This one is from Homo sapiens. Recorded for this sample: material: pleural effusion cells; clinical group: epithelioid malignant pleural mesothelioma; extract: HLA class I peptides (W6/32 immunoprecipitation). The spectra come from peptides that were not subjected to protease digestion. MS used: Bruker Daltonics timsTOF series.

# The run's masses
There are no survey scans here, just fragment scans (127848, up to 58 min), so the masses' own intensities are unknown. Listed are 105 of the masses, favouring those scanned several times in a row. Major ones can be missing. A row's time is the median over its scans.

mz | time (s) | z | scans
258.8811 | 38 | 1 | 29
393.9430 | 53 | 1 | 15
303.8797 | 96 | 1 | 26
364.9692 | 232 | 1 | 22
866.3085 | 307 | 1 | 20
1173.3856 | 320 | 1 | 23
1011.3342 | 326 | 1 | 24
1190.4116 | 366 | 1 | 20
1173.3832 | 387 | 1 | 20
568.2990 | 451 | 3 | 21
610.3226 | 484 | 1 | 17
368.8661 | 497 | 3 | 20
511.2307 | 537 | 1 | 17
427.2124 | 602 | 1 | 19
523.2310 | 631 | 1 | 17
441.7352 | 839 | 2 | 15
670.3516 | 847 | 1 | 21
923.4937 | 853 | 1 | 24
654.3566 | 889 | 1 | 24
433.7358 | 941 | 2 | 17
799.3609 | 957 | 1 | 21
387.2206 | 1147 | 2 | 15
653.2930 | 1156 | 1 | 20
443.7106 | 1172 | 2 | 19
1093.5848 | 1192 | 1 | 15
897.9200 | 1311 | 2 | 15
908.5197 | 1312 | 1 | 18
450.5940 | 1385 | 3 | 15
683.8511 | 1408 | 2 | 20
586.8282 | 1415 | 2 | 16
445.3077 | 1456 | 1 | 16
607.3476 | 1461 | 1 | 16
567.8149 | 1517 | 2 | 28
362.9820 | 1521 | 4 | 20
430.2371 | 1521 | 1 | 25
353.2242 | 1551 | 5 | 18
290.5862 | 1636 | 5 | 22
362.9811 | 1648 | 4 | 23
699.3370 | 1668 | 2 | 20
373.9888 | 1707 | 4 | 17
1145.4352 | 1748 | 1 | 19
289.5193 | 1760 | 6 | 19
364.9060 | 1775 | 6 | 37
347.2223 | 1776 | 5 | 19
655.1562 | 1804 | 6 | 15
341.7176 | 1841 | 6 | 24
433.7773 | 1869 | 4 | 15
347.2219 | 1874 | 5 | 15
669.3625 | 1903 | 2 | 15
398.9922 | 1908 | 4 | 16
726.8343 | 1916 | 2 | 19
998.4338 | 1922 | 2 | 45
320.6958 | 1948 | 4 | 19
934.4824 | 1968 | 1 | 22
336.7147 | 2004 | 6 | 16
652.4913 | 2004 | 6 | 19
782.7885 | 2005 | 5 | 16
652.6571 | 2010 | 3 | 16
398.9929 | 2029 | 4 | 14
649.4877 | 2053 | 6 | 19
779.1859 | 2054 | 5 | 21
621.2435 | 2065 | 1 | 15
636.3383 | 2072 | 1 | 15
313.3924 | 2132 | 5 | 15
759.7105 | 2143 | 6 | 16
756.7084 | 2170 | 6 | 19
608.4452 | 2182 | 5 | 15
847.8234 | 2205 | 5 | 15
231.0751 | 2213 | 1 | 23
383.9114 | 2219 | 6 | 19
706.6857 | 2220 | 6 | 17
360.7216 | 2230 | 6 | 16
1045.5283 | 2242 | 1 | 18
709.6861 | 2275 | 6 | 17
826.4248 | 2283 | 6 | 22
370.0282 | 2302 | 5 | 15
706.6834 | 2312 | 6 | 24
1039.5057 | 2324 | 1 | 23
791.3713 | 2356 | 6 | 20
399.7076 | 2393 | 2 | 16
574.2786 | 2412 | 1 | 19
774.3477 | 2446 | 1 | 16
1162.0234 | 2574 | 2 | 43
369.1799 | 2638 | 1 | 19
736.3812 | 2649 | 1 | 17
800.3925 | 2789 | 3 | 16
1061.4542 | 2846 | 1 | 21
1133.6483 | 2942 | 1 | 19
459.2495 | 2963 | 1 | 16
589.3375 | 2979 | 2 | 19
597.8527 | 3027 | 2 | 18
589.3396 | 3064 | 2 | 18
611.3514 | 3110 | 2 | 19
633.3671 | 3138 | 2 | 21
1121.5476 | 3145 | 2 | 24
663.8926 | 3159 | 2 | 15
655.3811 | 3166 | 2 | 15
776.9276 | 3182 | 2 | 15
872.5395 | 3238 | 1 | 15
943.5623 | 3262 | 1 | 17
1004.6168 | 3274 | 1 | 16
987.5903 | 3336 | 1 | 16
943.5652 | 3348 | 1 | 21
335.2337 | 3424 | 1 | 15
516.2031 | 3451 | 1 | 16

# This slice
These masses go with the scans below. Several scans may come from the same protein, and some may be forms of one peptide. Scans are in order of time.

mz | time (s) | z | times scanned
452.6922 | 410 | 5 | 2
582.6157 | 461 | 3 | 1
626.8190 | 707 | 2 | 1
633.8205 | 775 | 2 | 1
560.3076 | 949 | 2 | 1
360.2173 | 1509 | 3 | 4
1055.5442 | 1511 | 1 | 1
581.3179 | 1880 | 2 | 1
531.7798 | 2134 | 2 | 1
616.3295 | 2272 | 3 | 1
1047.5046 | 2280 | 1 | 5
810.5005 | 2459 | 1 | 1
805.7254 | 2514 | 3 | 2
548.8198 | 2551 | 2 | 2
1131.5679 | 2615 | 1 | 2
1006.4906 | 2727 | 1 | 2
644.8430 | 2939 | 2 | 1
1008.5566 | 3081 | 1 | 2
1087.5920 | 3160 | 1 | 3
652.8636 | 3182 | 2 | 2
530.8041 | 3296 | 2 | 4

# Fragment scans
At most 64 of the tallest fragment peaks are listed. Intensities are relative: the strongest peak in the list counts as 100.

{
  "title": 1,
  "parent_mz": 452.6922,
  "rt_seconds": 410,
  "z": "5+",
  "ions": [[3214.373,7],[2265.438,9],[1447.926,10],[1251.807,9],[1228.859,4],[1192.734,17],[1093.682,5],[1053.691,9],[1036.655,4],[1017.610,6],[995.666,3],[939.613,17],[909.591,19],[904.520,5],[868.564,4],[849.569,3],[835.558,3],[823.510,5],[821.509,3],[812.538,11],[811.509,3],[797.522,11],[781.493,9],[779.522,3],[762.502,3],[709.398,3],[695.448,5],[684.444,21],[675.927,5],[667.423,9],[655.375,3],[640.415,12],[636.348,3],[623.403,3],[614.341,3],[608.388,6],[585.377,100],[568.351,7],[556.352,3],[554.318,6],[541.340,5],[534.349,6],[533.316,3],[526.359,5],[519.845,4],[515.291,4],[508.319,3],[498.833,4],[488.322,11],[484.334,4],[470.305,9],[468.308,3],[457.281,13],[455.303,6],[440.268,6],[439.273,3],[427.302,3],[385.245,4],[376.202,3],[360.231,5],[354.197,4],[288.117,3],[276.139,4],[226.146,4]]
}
Best hit: AGGKKVKKAAKPSVPKVPKGRK (0.99)
Protein: Histone H1.10 (H1-10, Q92522)
Fragment matches: 360.231 y3 | 488.322 y4 | 585.377 y5 | 684.444 y6 | 812.538 y7 | 909.591 y8 | 455.303 y8++ | 1192.734 y11 | 541.340 b6 | 797.522 b8 | 868.564 b9 | 939.613 b10 | 470.305 b10++ | 534.349 b11++ | 675.927 b14++ | 568.351 y5-NH3 | 667.423 y6-NH3 | 779.522 b8-H2O | 427.302 VKKA internal | 439.273 PKGR internal

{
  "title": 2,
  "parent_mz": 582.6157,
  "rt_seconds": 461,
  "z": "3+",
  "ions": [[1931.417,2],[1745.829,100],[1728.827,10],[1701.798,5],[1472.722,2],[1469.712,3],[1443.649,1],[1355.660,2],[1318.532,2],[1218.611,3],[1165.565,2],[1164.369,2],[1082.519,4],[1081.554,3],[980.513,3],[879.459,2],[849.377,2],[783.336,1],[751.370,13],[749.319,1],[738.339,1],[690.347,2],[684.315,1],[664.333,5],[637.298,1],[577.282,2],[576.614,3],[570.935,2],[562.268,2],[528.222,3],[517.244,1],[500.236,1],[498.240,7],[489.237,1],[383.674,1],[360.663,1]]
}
Best hit: unidentified

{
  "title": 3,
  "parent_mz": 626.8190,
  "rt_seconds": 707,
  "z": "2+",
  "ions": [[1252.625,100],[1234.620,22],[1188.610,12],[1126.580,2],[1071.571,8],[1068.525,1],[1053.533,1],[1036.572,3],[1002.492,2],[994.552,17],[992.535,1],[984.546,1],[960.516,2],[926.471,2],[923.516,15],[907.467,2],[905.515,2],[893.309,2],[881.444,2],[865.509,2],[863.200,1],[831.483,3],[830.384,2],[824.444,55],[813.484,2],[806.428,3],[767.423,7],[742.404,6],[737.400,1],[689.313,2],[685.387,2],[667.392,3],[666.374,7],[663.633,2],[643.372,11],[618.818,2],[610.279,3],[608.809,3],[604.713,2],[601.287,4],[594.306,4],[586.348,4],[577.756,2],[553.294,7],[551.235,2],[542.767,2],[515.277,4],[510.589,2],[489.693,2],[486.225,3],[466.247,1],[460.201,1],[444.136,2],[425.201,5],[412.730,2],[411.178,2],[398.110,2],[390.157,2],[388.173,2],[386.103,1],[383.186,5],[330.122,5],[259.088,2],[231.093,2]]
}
Best hit: EEAVGTIKDKY (0.99)
Protein: Serine/threonine-protein kinase MRCK beta (CDC42BPB, Q9Y5S2)
Fragment matches: 425.201 y3 | 553.294 y4 | 666.374 y5 | 767.423 y6 | 824.444 y7 | 412.730 y7++ | 923.516 y8 | 994.552 y9 | 259.088 b2 | 330.122 b3 | 486.225 b5 | 1071.571 b10 | 806.428 y7-H2O | 905.515 y8-H2O | 411.178 b4-H2O | 1053.533 b10-H2O | 231.093 a2 | 1252.625 precursor

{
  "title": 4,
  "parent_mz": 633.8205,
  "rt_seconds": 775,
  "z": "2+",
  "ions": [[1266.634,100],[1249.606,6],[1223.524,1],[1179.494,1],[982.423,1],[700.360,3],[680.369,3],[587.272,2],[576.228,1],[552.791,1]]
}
Best hit: REVSDLTRQY (0.60); alternatively none of these (0.40)
Protein: Periplakin (PPL, O60437), if the peptide is right
Fragment matches: 680.369 y5 | 587.272 b5 | 700.360 b6 | 1266.634 precursor

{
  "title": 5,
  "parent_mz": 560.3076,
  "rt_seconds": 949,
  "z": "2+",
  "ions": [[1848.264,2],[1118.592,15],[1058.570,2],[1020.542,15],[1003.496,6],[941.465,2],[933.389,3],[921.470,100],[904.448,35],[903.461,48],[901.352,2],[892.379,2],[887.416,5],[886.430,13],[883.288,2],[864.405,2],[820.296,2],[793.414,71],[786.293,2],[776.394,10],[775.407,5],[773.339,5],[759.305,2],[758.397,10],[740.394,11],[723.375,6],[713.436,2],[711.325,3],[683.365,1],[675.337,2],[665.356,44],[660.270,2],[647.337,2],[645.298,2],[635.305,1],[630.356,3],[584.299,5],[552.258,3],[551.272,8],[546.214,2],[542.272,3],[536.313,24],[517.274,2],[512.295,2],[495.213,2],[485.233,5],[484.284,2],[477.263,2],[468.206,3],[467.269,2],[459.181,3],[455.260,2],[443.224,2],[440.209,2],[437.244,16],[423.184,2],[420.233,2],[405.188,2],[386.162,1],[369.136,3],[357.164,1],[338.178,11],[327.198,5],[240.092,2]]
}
Best hit: VVQQEVVRY (0.99)
Protein: Periplakin (PPL, O60437)
Fragment matches: 338.178 y2 | 437.244 y3 | 536.313 y4 | 665.356 y5 | 793.414 y6 | 921.470 y7 | 1020.542 y8 | 327.198 b3 | 455.260 b4 | 584.299 b5 | 683.365 b6 | 647.337 y5-H2O | 775.407 y6-H2O | 776.394 y6-NH3 | 903.461 y7-H2O | 904.448 y7-NH3 | 386.162 QQE internal | 484.284 EVVR internal | 485.233 VQQE internal

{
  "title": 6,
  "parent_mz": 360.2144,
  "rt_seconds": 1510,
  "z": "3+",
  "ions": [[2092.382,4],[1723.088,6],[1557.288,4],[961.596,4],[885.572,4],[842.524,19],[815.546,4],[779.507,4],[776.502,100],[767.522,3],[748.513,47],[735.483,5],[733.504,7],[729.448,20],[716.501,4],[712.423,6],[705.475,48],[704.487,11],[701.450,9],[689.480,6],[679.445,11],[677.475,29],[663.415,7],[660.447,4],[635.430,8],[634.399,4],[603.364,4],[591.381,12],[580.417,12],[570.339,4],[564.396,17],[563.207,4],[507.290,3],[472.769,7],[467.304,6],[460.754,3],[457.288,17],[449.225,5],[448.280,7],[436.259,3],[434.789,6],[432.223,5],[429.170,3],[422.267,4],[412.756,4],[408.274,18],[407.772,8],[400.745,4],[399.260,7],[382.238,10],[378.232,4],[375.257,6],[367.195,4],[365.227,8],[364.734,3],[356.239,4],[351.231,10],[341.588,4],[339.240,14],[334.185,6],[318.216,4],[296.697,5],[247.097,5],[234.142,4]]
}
Best hit: MELIIGKKF (0.80); alternatively VPPAAFPAPLV (0.10)
The fragments do not clearly separate these candidates.
Protein: AH receptor-interacting protein (AIP, O00170), if the peptide is right
Fragment matches (top candidate): 422.267 y3 | 296.697 y5++ | 705.475 y6 | 457.288 b8++ | 448.280 b8-H2O++

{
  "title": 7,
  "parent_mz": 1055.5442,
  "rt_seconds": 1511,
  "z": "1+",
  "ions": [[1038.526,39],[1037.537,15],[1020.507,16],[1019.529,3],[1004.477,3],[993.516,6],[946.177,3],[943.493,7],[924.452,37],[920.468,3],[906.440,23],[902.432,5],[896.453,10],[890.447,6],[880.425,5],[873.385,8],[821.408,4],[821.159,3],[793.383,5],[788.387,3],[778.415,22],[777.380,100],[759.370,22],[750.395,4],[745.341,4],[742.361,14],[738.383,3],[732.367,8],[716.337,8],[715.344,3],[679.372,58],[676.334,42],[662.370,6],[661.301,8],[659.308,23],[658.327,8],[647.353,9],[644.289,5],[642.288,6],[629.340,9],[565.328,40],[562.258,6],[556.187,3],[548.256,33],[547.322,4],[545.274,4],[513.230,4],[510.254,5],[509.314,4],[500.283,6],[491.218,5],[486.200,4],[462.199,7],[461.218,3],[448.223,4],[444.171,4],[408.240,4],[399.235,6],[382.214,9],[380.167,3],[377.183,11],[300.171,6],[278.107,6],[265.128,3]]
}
Best hit: NYVNGKTFL (0.99)
Protein: Proteasome subunit alpha type-2 (PSMA2, P25787)
Fragment matches: 565.328 y5 | 679.372 y6 | 278.107 b2 | 377.183 b3 | 491.218 b4 | 676.334 b6 | 777.380 b7 | 924.452 b8 | 547.322 y5-H2O | 658.327 b6-H2O | 659.308 b6-NH3 | 759.370 b7-H2O | 906.440 b8-H2O | 896.453 a8 | 1037.537 precursor-H2O | 1038.526 precursor-NH3 | 399.235 VNGK internal

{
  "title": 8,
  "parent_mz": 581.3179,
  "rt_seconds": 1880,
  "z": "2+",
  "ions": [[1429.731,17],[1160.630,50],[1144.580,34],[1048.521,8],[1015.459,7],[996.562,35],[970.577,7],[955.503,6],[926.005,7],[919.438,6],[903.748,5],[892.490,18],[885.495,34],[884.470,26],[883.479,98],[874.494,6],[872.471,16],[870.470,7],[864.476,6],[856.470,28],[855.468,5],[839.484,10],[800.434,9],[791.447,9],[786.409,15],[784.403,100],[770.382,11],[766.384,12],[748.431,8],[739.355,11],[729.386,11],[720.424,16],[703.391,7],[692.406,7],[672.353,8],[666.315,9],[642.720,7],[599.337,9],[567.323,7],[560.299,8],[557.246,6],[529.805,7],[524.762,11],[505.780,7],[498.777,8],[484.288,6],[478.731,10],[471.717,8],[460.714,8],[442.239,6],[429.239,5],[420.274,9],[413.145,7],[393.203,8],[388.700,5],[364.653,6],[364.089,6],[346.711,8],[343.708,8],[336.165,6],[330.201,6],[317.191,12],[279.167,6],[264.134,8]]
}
Best hit: LYHRVDVIF (0.99)
Protein: Ubiquitin carboxyl-terminal hydrolase 7 (USP7, Q93009)
Fragment matches: 279.167 y2 | 748.431 y6 | 885.495 y7 | 1048.521 y8 | 524.762 y8++ | 784.403 b6 | 883.479 b7 | 442.239 b7++ | 996.562 b8 | 498.777 b8++ | 766.384 b6-H2O | 855.468 a7 | 884.470 b7 isotope

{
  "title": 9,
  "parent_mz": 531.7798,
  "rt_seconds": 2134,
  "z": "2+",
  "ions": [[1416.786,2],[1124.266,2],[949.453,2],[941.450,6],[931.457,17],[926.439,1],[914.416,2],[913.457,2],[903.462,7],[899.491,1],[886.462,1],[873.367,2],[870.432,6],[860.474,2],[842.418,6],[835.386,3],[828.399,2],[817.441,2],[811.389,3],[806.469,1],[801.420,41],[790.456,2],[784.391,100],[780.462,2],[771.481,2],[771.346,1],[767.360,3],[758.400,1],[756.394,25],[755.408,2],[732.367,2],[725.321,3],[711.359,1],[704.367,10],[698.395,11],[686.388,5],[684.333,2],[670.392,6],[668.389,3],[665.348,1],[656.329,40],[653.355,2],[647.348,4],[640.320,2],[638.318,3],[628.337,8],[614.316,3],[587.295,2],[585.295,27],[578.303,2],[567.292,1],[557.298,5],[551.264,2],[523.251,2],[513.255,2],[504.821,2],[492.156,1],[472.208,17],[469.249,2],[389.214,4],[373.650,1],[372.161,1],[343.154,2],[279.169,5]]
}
Best hit: REGEIAQFL (0.99)
Protein: AH receptor-interacting protein (AIP, O00170)
Fragment matches: 279.169 y2 | 472.208 b4 | 585.295 b5 | 656.329 b6 | 784.391 b7 | 931.457 b8 | 389.214 y3-H2O | 567.292 b5-H2O | 638.318 b6-H2O | 767.360 b7-NH3 | 913.457 b8-H2O | 557.298 a5 | 628.337 a6 | 756.394 a7 | 903.462 a8

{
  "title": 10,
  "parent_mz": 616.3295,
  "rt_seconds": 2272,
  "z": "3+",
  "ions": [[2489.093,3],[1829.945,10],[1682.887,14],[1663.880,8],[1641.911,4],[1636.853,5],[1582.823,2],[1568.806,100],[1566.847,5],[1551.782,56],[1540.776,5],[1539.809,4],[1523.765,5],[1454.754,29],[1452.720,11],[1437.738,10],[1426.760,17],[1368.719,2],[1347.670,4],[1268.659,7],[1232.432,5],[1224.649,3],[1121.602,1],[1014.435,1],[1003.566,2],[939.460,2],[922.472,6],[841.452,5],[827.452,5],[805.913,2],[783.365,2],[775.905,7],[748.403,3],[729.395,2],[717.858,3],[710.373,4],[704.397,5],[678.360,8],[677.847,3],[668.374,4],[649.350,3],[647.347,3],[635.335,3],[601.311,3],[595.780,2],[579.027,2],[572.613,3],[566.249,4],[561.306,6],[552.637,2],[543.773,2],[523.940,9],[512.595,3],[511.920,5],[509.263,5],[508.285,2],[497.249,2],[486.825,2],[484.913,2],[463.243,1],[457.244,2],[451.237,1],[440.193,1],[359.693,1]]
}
Best hit: AEEHVRVTKAFSVNIF (0.99)
Protein: Lysosome-associated membrane glycoprotein 1 (LAMP1, P11279)
Fragment matches: 463.243 y8++ | 566.249 b5 | 922.472 b8 | 1121.602 b10 | 561.306 b10++ | 1268.659 b11 | 678.360 b12++ | 1454.754 b13 | 1568.806 b14 | 841.452 b15++ | 1437.738 b13-NH3 | 1551.782 b14-NH3 | 775.905 b14-H2O++ | 1663.880 b15-H2O | 1426.760 a13

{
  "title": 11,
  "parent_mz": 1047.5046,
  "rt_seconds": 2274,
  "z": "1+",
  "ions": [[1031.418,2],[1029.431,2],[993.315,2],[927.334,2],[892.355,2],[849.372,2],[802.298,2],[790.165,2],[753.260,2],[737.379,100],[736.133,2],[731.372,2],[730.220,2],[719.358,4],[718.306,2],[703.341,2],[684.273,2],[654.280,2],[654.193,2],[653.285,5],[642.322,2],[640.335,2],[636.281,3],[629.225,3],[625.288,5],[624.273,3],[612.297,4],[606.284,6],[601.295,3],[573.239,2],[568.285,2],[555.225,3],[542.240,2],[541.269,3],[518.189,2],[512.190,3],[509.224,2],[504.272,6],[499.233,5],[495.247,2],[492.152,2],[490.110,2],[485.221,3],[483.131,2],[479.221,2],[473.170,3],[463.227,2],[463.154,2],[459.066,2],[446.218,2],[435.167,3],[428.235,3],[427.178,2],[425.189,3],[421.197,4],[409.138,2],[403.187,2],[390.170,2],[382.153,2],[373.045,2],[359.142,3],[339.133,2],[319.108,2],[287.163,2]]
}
Best hit: YFQKVAEY (0.45); alternatively none of these (0.55)
Protein: Ethanolamine-phosphate phospho-lyase (ETNPPL, Q8TBG4), if the peptide is right
Fragment matches: 382.153 y3 | 737.379 b6 | 463.227 y4-H2O | 719.358 y6-H2O

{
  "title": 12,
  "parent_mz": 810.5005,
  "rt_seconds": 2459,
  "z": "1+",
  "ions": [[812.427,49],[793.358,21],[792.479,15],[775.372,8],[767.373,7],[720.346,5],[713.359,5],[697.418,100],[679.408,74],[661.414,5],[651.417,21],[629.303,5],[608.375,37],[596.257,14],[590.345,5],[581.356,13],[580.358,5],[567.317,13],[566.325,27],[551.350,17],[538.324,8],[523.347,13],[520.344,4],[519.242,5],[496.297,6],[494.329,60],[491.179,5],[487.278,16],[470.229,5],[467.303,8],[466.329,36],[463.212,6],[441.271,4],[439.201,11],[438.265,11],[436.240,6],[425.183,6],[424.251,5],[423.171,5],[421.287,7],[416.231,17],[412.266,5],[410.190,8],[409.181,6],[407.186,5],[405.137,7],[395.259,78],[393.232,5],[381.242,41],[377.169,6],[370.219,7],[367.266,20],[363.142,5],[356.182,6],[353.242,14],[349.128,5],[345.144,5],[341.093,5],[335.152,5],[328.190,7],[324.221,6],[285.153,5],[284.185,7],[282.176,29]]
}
Best hit: IPIAVGGAL (0.98)
Protein: Lysosome-associated membrane glycoprotein 1 (LAMP1, P11279)
Fragment matches: 487.278 y6 | 697.418 y8 | 324.221 b3 | 395.259 b4 | 494.329 b5 | 551.350 b6 | 608.375 b7 | 679.408 b8 | 367.266 a4 | 466.329 a5 | 651.417 a8 | 792.479 precursor-H2O | 282.176 PIA internal | 285.153 AVGG internal | 381.242 PIAV internal | 438.265 PIAVG internal

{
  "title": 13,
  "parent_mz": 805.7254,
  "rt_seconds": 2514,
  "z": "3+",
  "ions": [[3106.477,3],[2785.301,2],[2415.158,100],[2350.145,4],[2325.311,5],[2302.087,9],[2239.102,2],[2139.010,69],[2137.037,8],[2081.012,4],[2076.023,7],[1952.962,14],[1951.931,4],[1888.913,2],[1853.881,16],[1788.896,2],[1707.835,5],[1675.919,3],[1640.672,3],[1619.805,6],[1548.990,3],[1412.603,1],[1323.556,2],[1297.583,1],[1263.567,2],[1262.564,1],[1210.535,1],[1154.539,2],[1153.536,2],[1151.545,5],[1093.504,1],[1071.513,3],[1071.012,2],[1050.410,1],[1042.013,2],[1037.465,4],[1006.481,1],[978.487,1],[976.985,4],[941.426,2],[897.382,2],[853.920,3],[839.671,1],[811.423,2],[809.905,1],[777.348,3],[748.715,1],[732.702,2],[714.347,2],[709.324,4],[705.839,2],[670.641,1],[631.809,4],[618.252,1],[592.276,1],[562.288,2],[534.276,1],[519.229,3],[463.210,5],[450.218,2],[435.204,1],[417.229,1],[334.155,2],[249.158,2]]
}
Best hit: IDFSSSSDKKSDKTGTRPEDSK (0.35); alternatively none of these (0.65)
Fragment matches: 1952.962 y18 | 976.985 y18++ | 2302.087 y21 | 1151.545 y21++ | 1297.583 b12 | 714.347 y6-NH3 | 2415.158 precursor

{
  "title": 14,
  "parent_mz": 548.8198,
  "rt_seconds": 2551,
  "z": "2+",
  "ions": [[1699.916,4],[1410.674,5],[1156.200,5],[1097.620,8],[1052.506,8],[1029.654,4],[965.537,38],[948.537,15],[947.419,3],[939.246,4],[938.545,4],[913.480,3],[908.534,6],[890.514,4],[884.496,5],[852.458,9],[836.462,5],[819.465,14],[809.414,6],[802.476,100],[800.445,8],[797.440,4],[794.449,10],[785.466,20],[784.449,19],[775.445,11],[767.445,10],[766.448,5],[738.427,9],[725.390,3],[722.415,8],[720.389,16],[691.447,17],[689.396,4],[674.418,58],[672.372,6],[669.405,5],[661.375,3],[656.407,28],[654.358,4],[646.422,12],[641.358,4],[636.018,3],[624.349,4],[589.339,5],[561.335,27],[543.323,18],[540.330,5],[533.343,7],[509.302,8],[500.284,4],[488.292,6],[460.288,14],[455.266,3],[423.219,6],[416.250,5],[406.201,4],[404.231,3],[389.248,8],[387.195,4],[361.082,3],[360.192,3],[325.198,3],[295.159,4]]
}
Best hit: KFIATLQYI (0.99)
Protein: Prolyl endopeptidase (PREP, P48147)
Fragment matches: 295.159 y2 | 423.219 y3 | 389.248 b3 | 460.288 b4 | 561.335 b5 | 674.418 b6 | 802.476 b7 | 965.537 b8 | 543.323 b5-H2O | 656.407 b6-H2O | 533.343 a5 | 646.422 a6

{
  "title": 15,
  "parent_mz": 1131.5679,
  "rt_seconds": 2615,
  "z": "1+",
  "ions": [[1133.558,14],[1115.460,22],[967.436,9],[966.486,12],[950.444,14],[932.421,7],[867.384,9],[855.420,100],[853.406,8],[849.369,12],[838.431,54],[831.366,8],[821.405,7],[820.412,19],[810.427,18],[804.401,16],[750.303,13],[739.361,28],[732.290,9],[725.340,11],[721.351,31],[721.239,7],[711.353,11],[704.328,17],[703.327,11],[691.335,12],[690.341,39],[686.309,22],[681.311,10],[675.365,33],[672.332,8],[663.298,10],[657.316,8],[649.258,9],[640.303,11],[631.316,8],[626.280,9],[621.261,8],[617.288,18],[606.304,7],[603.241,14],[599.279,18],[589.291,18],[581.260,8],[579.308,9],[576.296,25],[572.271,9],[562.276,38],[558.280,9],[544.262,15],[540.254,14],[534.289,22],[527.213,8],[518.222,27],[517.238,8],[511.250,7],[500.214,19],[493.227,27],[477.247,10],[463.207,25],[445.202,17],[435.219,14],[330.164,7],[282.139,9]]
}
Best hit: IYPTTYVQF (0.99)
Protein: Myeloid-associated differentiation marker (MYADM, Q96S97)
Fragment matches: 657.316 y5 | 855.420 y7 | 576.296 b5 | 739.361 b6 | 838.431 b7 | 966.486 b8 | 640.303 y5-NH3 | 558.280 b5-H2O | 721.351 b6-H2O | 820.412 b7-H2O | 810.427 a7 | 562.276 PTTYV internal | 690.341 PTTYVQ internal | 691.335 PTTYVQ internal isotope | 821.405 b7-H2O isotope

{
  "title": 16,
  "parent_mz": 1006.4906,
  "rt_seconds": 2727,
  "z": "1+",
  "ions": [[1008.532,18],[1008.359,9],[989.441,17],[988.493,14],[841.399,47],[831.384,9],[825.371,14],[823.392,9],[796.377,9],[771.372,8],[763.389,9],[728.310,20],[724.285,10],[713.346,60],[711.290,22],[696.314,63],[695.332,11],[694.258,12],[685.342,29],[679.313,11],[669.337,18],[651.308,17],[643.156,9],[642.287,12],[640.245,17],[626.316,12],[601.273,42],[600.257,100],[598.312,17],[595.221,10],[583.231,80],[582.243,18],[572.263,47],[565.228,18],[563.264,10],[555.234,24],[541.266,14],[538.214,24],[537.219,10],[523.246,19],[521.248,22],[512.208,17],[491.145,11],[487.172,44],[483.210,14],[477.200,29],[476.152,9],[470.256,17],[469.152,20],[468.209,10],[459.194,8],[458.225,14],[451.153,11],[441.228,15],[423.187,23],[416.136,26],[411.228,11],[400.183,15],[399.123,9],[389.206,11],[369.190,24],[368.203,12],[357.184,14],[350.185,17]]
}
Best hit: NEGDALLQF (0.90)
Protein: FAS-associated factor 1 (FAF1, Q9UNN5)
Fragment matches: 763.389 y7 | 416.136 b4 | 487.172 b5 | 600.257 b6 | 713.346 b7 | 841.399 b8 | 582.243 b6-H2O | 583.231 b6-NH3 | 695.332 b7-H2O | 696.314 b7-NH3 | 823.392 b8-H2O | 572.263 a6 | 685.342 a7 | 989.441 precursor-NH3

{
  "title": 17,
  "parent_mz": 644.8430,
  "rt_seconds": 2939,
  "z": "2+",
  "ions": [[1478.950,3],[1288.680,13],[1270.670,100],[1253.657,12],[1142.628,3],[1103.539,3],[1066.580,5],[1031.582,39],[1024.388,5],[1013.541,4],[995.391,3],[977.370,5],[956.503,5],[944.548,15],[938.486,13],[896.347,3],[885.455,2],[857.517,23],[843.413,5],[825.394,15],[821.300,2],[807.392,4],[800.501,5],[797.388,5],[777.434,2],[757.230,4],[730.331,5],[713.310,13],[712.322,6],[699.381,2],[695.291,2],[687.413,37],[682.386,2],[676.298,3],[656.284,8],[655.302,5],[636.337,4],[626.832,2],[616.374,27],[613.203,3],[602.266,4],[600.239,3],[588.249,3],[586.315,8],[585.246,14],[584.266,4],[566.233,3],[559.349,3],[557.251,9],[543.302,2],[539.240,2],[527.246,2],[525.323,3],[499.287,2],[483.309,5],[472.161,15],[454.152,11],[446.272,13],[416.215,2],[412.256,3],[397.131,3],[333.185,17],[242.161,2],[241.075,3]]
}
Best hit: QESSGIAGILKW (0.99)
Protein: Prolyl endopeptidase (PREP, P48147)
Fragment matches: 333.185 y2 | 446.272 y3 | 559.349 y4 | 616.374 y5 | 687.413 y6 | 800.501 y7 | 857.517 y8 | 944.548 y9 | 1031.582 y10 | 602.266 b6 | 730.331 b8 | 843.413 b9 | 956.503 b10 | 1142.628 y11-H2O | 241.075 b2-NH3 | 472.161 b5-NH3 | 584.266 b6-H2O | 585.246 b6-NH3 | 655.302 b7-H2O | 656.284 b7-NH3 | 712.322 b8-H2O | 713.310 b8-NH3 | 825.394 b9-H2O | 938.486 b10-H2O | 1066.580 b11-H2O | 636.337 precursor-NH3++ | 1288.680 precursor

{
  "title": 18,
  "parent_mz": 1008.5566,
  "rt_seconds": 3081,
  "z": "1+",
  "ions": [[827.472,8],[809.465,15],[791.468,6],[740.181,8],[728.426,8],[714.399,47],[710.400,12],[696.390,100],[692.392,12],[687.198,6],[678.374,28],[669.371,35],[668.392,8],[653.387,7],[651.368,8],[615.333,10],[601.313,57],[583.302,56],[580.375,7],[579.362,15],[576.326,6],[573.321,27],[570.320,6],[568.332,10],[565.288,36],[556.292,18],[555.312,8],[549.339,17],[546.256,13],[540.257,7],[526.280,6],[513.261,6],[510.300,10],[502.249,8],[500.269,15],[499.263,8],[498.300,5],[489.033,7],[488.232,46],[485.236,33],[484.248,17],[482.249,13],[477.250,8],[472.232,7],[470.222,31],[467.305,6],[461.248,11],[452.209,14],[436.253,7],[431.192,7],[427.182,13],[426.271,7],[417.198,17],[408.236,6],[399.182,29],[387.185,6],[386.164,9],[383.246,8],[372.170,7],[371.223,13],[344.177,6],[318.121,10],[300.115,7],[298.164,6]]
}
Best hit: TESVAILLY (0.95)
Protein: Glutathione S-transferase theta-1 (GSTT1, P30711)
Fragment matches: 408.236 y3 | 318.121 b3 | 417.198 b4 | 488.232 b5 | 601.313 b6 | 714.399 b7 | 827.472 b8 | 399.182 b4-H2O | 470.222 b5-H2O | 583.302 b6-H2O | 696.390 b7-H2O | 809.465 b8-H2O | 573.321 a6 | 371.223 SVAI internal | 387.185 ESVA internal

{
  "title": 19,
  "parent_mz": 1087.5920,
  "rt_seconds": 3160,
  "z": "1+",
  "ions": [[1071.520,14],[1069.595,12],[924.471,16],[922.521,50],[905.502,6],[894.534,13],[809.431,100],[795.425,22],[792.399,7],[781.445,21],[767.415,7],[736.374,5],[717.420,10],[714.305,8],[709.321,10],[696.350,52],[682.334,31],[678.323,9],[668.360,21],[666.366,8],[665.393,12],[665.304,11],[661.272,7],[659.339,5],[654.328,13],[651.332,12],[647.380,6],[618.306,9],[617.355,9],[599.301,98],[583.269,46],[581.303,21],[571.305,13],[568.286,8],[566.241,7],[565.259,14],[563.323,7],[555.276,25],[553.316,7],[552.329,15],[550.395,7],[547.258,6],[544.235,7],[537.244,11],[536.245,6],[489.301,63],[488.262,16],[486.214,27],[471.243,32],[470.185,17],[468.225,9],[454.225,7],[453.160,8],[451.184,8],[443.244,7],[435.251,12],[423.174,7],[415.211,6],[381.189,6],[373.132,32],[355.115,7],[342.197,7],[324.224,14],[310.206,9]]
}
Best hit: IIDEQPLIF (0.99)
Protein: LIM and senescent cell antigen-like-containing domain protein 1 (LIMS1, P48059)
Fragment matches: 489.301 y4 | 617.355 y5 | 342.197 b3 | 471.243 b4 | 599.301 b5 | 696.350 b6 | 809.431 b7 | 922.521 b8 | 581.303 b5-H2O | 678.323 b6-H2O | 792.399 b7-NH3 | 905.502 b8-NH3 | 443.244 a4 | 571.305 a5 | 668.360 a6 | 781.445 a7 | 1069.595 precursor-H2O | 324.224 PLI internal | 355.115 DEQ-H2O internal | 373.132 DEQ internal | 470.185 DEQP internal | 486.214 IDEQ internal

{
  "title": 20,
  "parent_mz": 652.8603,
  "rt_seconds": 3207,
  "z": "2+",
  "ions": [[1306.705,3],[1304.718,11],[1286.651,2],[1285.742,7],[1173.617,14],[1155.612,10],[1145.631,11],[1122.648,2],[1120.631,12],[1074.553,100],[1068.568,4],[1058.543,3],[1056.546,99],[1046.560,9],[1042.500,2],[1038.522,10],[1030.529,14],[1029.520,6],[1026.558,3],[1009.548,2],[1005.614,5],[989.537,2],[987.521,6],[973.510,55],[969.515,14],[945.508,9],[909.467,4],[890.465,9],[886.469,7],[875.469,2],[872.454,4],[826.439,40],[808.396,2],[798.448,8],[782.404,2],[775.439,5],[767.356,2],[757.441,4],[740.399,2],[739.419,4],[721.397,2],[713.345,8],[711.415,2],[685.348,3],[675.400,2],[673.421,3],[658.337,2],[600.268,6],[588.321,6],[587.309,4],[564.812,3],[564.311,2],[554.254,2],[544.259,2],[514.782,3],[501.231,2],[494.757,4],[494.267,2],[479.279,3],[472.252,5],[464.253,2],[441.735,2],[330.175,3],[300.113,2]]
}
Best hit: SPDGSRLLFTVL (0.99)
Protein: Aladin (AAAS, Q9NRG9)
Fragment matches: 479.279 y4 | 1005.614 y9 | 1120.631 y10 | 300.113 b3 | 600.268 b6 | 713.345 b7 | 826.439 b8 | 973.510 b9 | 1074.553 b10 | 1173.617 b11 | 587.309 b11++ | 1056.546 b10-H2O | 1155.612 b11-H2O | 685.348 a7 | 798.448 a8 | 945.508 a9 | 1046.560 a10 | 1145.631 a11 | 1304.718 precursor

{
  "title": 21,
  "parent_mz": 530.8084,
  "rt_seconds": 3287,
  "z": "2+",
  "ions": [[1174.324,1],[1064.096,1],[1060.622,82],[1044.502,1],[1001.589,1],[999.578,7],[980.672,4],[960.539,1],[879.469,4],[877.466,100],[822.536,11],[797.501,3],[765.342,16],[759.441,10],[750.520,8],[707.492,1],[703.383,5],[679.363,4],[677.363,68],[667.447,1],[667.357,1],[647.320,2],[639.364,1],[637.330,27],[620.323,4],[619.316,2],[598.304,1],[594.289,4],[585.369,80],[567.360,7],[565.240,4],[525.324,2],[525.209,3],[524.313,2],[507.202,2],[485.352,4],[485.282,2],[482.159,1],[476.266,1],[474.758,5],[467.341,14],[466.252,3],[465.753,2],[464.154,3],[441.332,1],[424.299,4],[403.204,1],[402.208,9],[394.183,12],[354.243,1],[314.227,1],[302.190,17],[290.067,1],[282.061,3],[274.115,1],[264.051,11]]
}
Best hit: no reliable match

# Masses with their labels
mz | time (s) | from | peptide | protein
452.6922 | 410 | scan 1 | AGGKKVKKAAKPSVPKVPKGRK | H1-10
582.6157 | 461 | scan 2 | unknown | -
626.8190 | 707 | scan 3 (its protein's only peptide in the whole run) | EEAVGTIKDKY | CDC42BPB (rests on one peptide)
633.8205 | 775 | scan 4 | REVSDLTRQY (uncertain) | PPL, if the peptide is right
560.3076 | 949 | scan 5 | VVQQEVVRY | PPL
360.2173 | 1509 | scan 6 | MELIIGKKF (uncertain) | AIP, if the peptide is right
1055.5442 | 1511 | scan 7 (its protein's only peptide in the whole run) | NYVNGKTFL | PSMA2 (rests on one peptide)
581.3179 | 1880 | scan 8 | LYHRVDVIF | USP7
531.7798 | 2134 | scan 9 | REGEIAQFL | AIP
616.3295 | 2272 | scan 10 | AEEHVRVTKAFSVNIF | LAMP1
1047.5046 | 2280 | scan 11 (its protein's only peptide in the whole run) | YFQKVAEY (only a guess) | ETNPPL, if the peptide is right (rests on one peptide)
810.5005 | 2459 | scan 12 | IPIAVGGAL | LAMP1
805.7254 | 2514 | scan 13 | IDFSSSSDKKSDKTGTRPEDSK (only a guess) | -
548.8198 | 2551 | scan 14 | KFIATLQYI | PREP
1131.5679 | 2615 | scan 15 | IYPTTYVQF | MYADM
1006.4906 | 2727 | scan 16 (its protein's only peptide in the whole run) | NEGDALLQF | FAF1 (rests on one peptide)
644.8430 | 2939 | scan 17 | QESSGIAGILKW | PREP
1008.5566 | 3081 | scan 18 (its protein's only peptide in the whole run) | TESVAILLY | GSTT1 (rests on one peptide)
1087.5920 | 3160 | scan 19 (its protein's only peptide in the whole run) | IIDEQPLIF | LIMS1 (rests on one peptide)
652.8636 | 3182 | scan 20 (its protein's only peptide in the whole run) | SPDGSRLLFTVL | AAAS (rests on one peptide)
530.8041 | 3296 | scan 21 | unknown | -

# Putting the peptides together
- Scans 10 and 12: 2 peptides of Lysosome-associated membrane glycoprotein 1 (LAMP1, P11279). These scans cover residues 340-355 and 384-392 of its 417 residues.
- Scans 14 and 17: 2 peptides of Prolyl endopeptidase (PREP, P48147). These scans cover residues 268-279 and 651-659 of its 710 residues.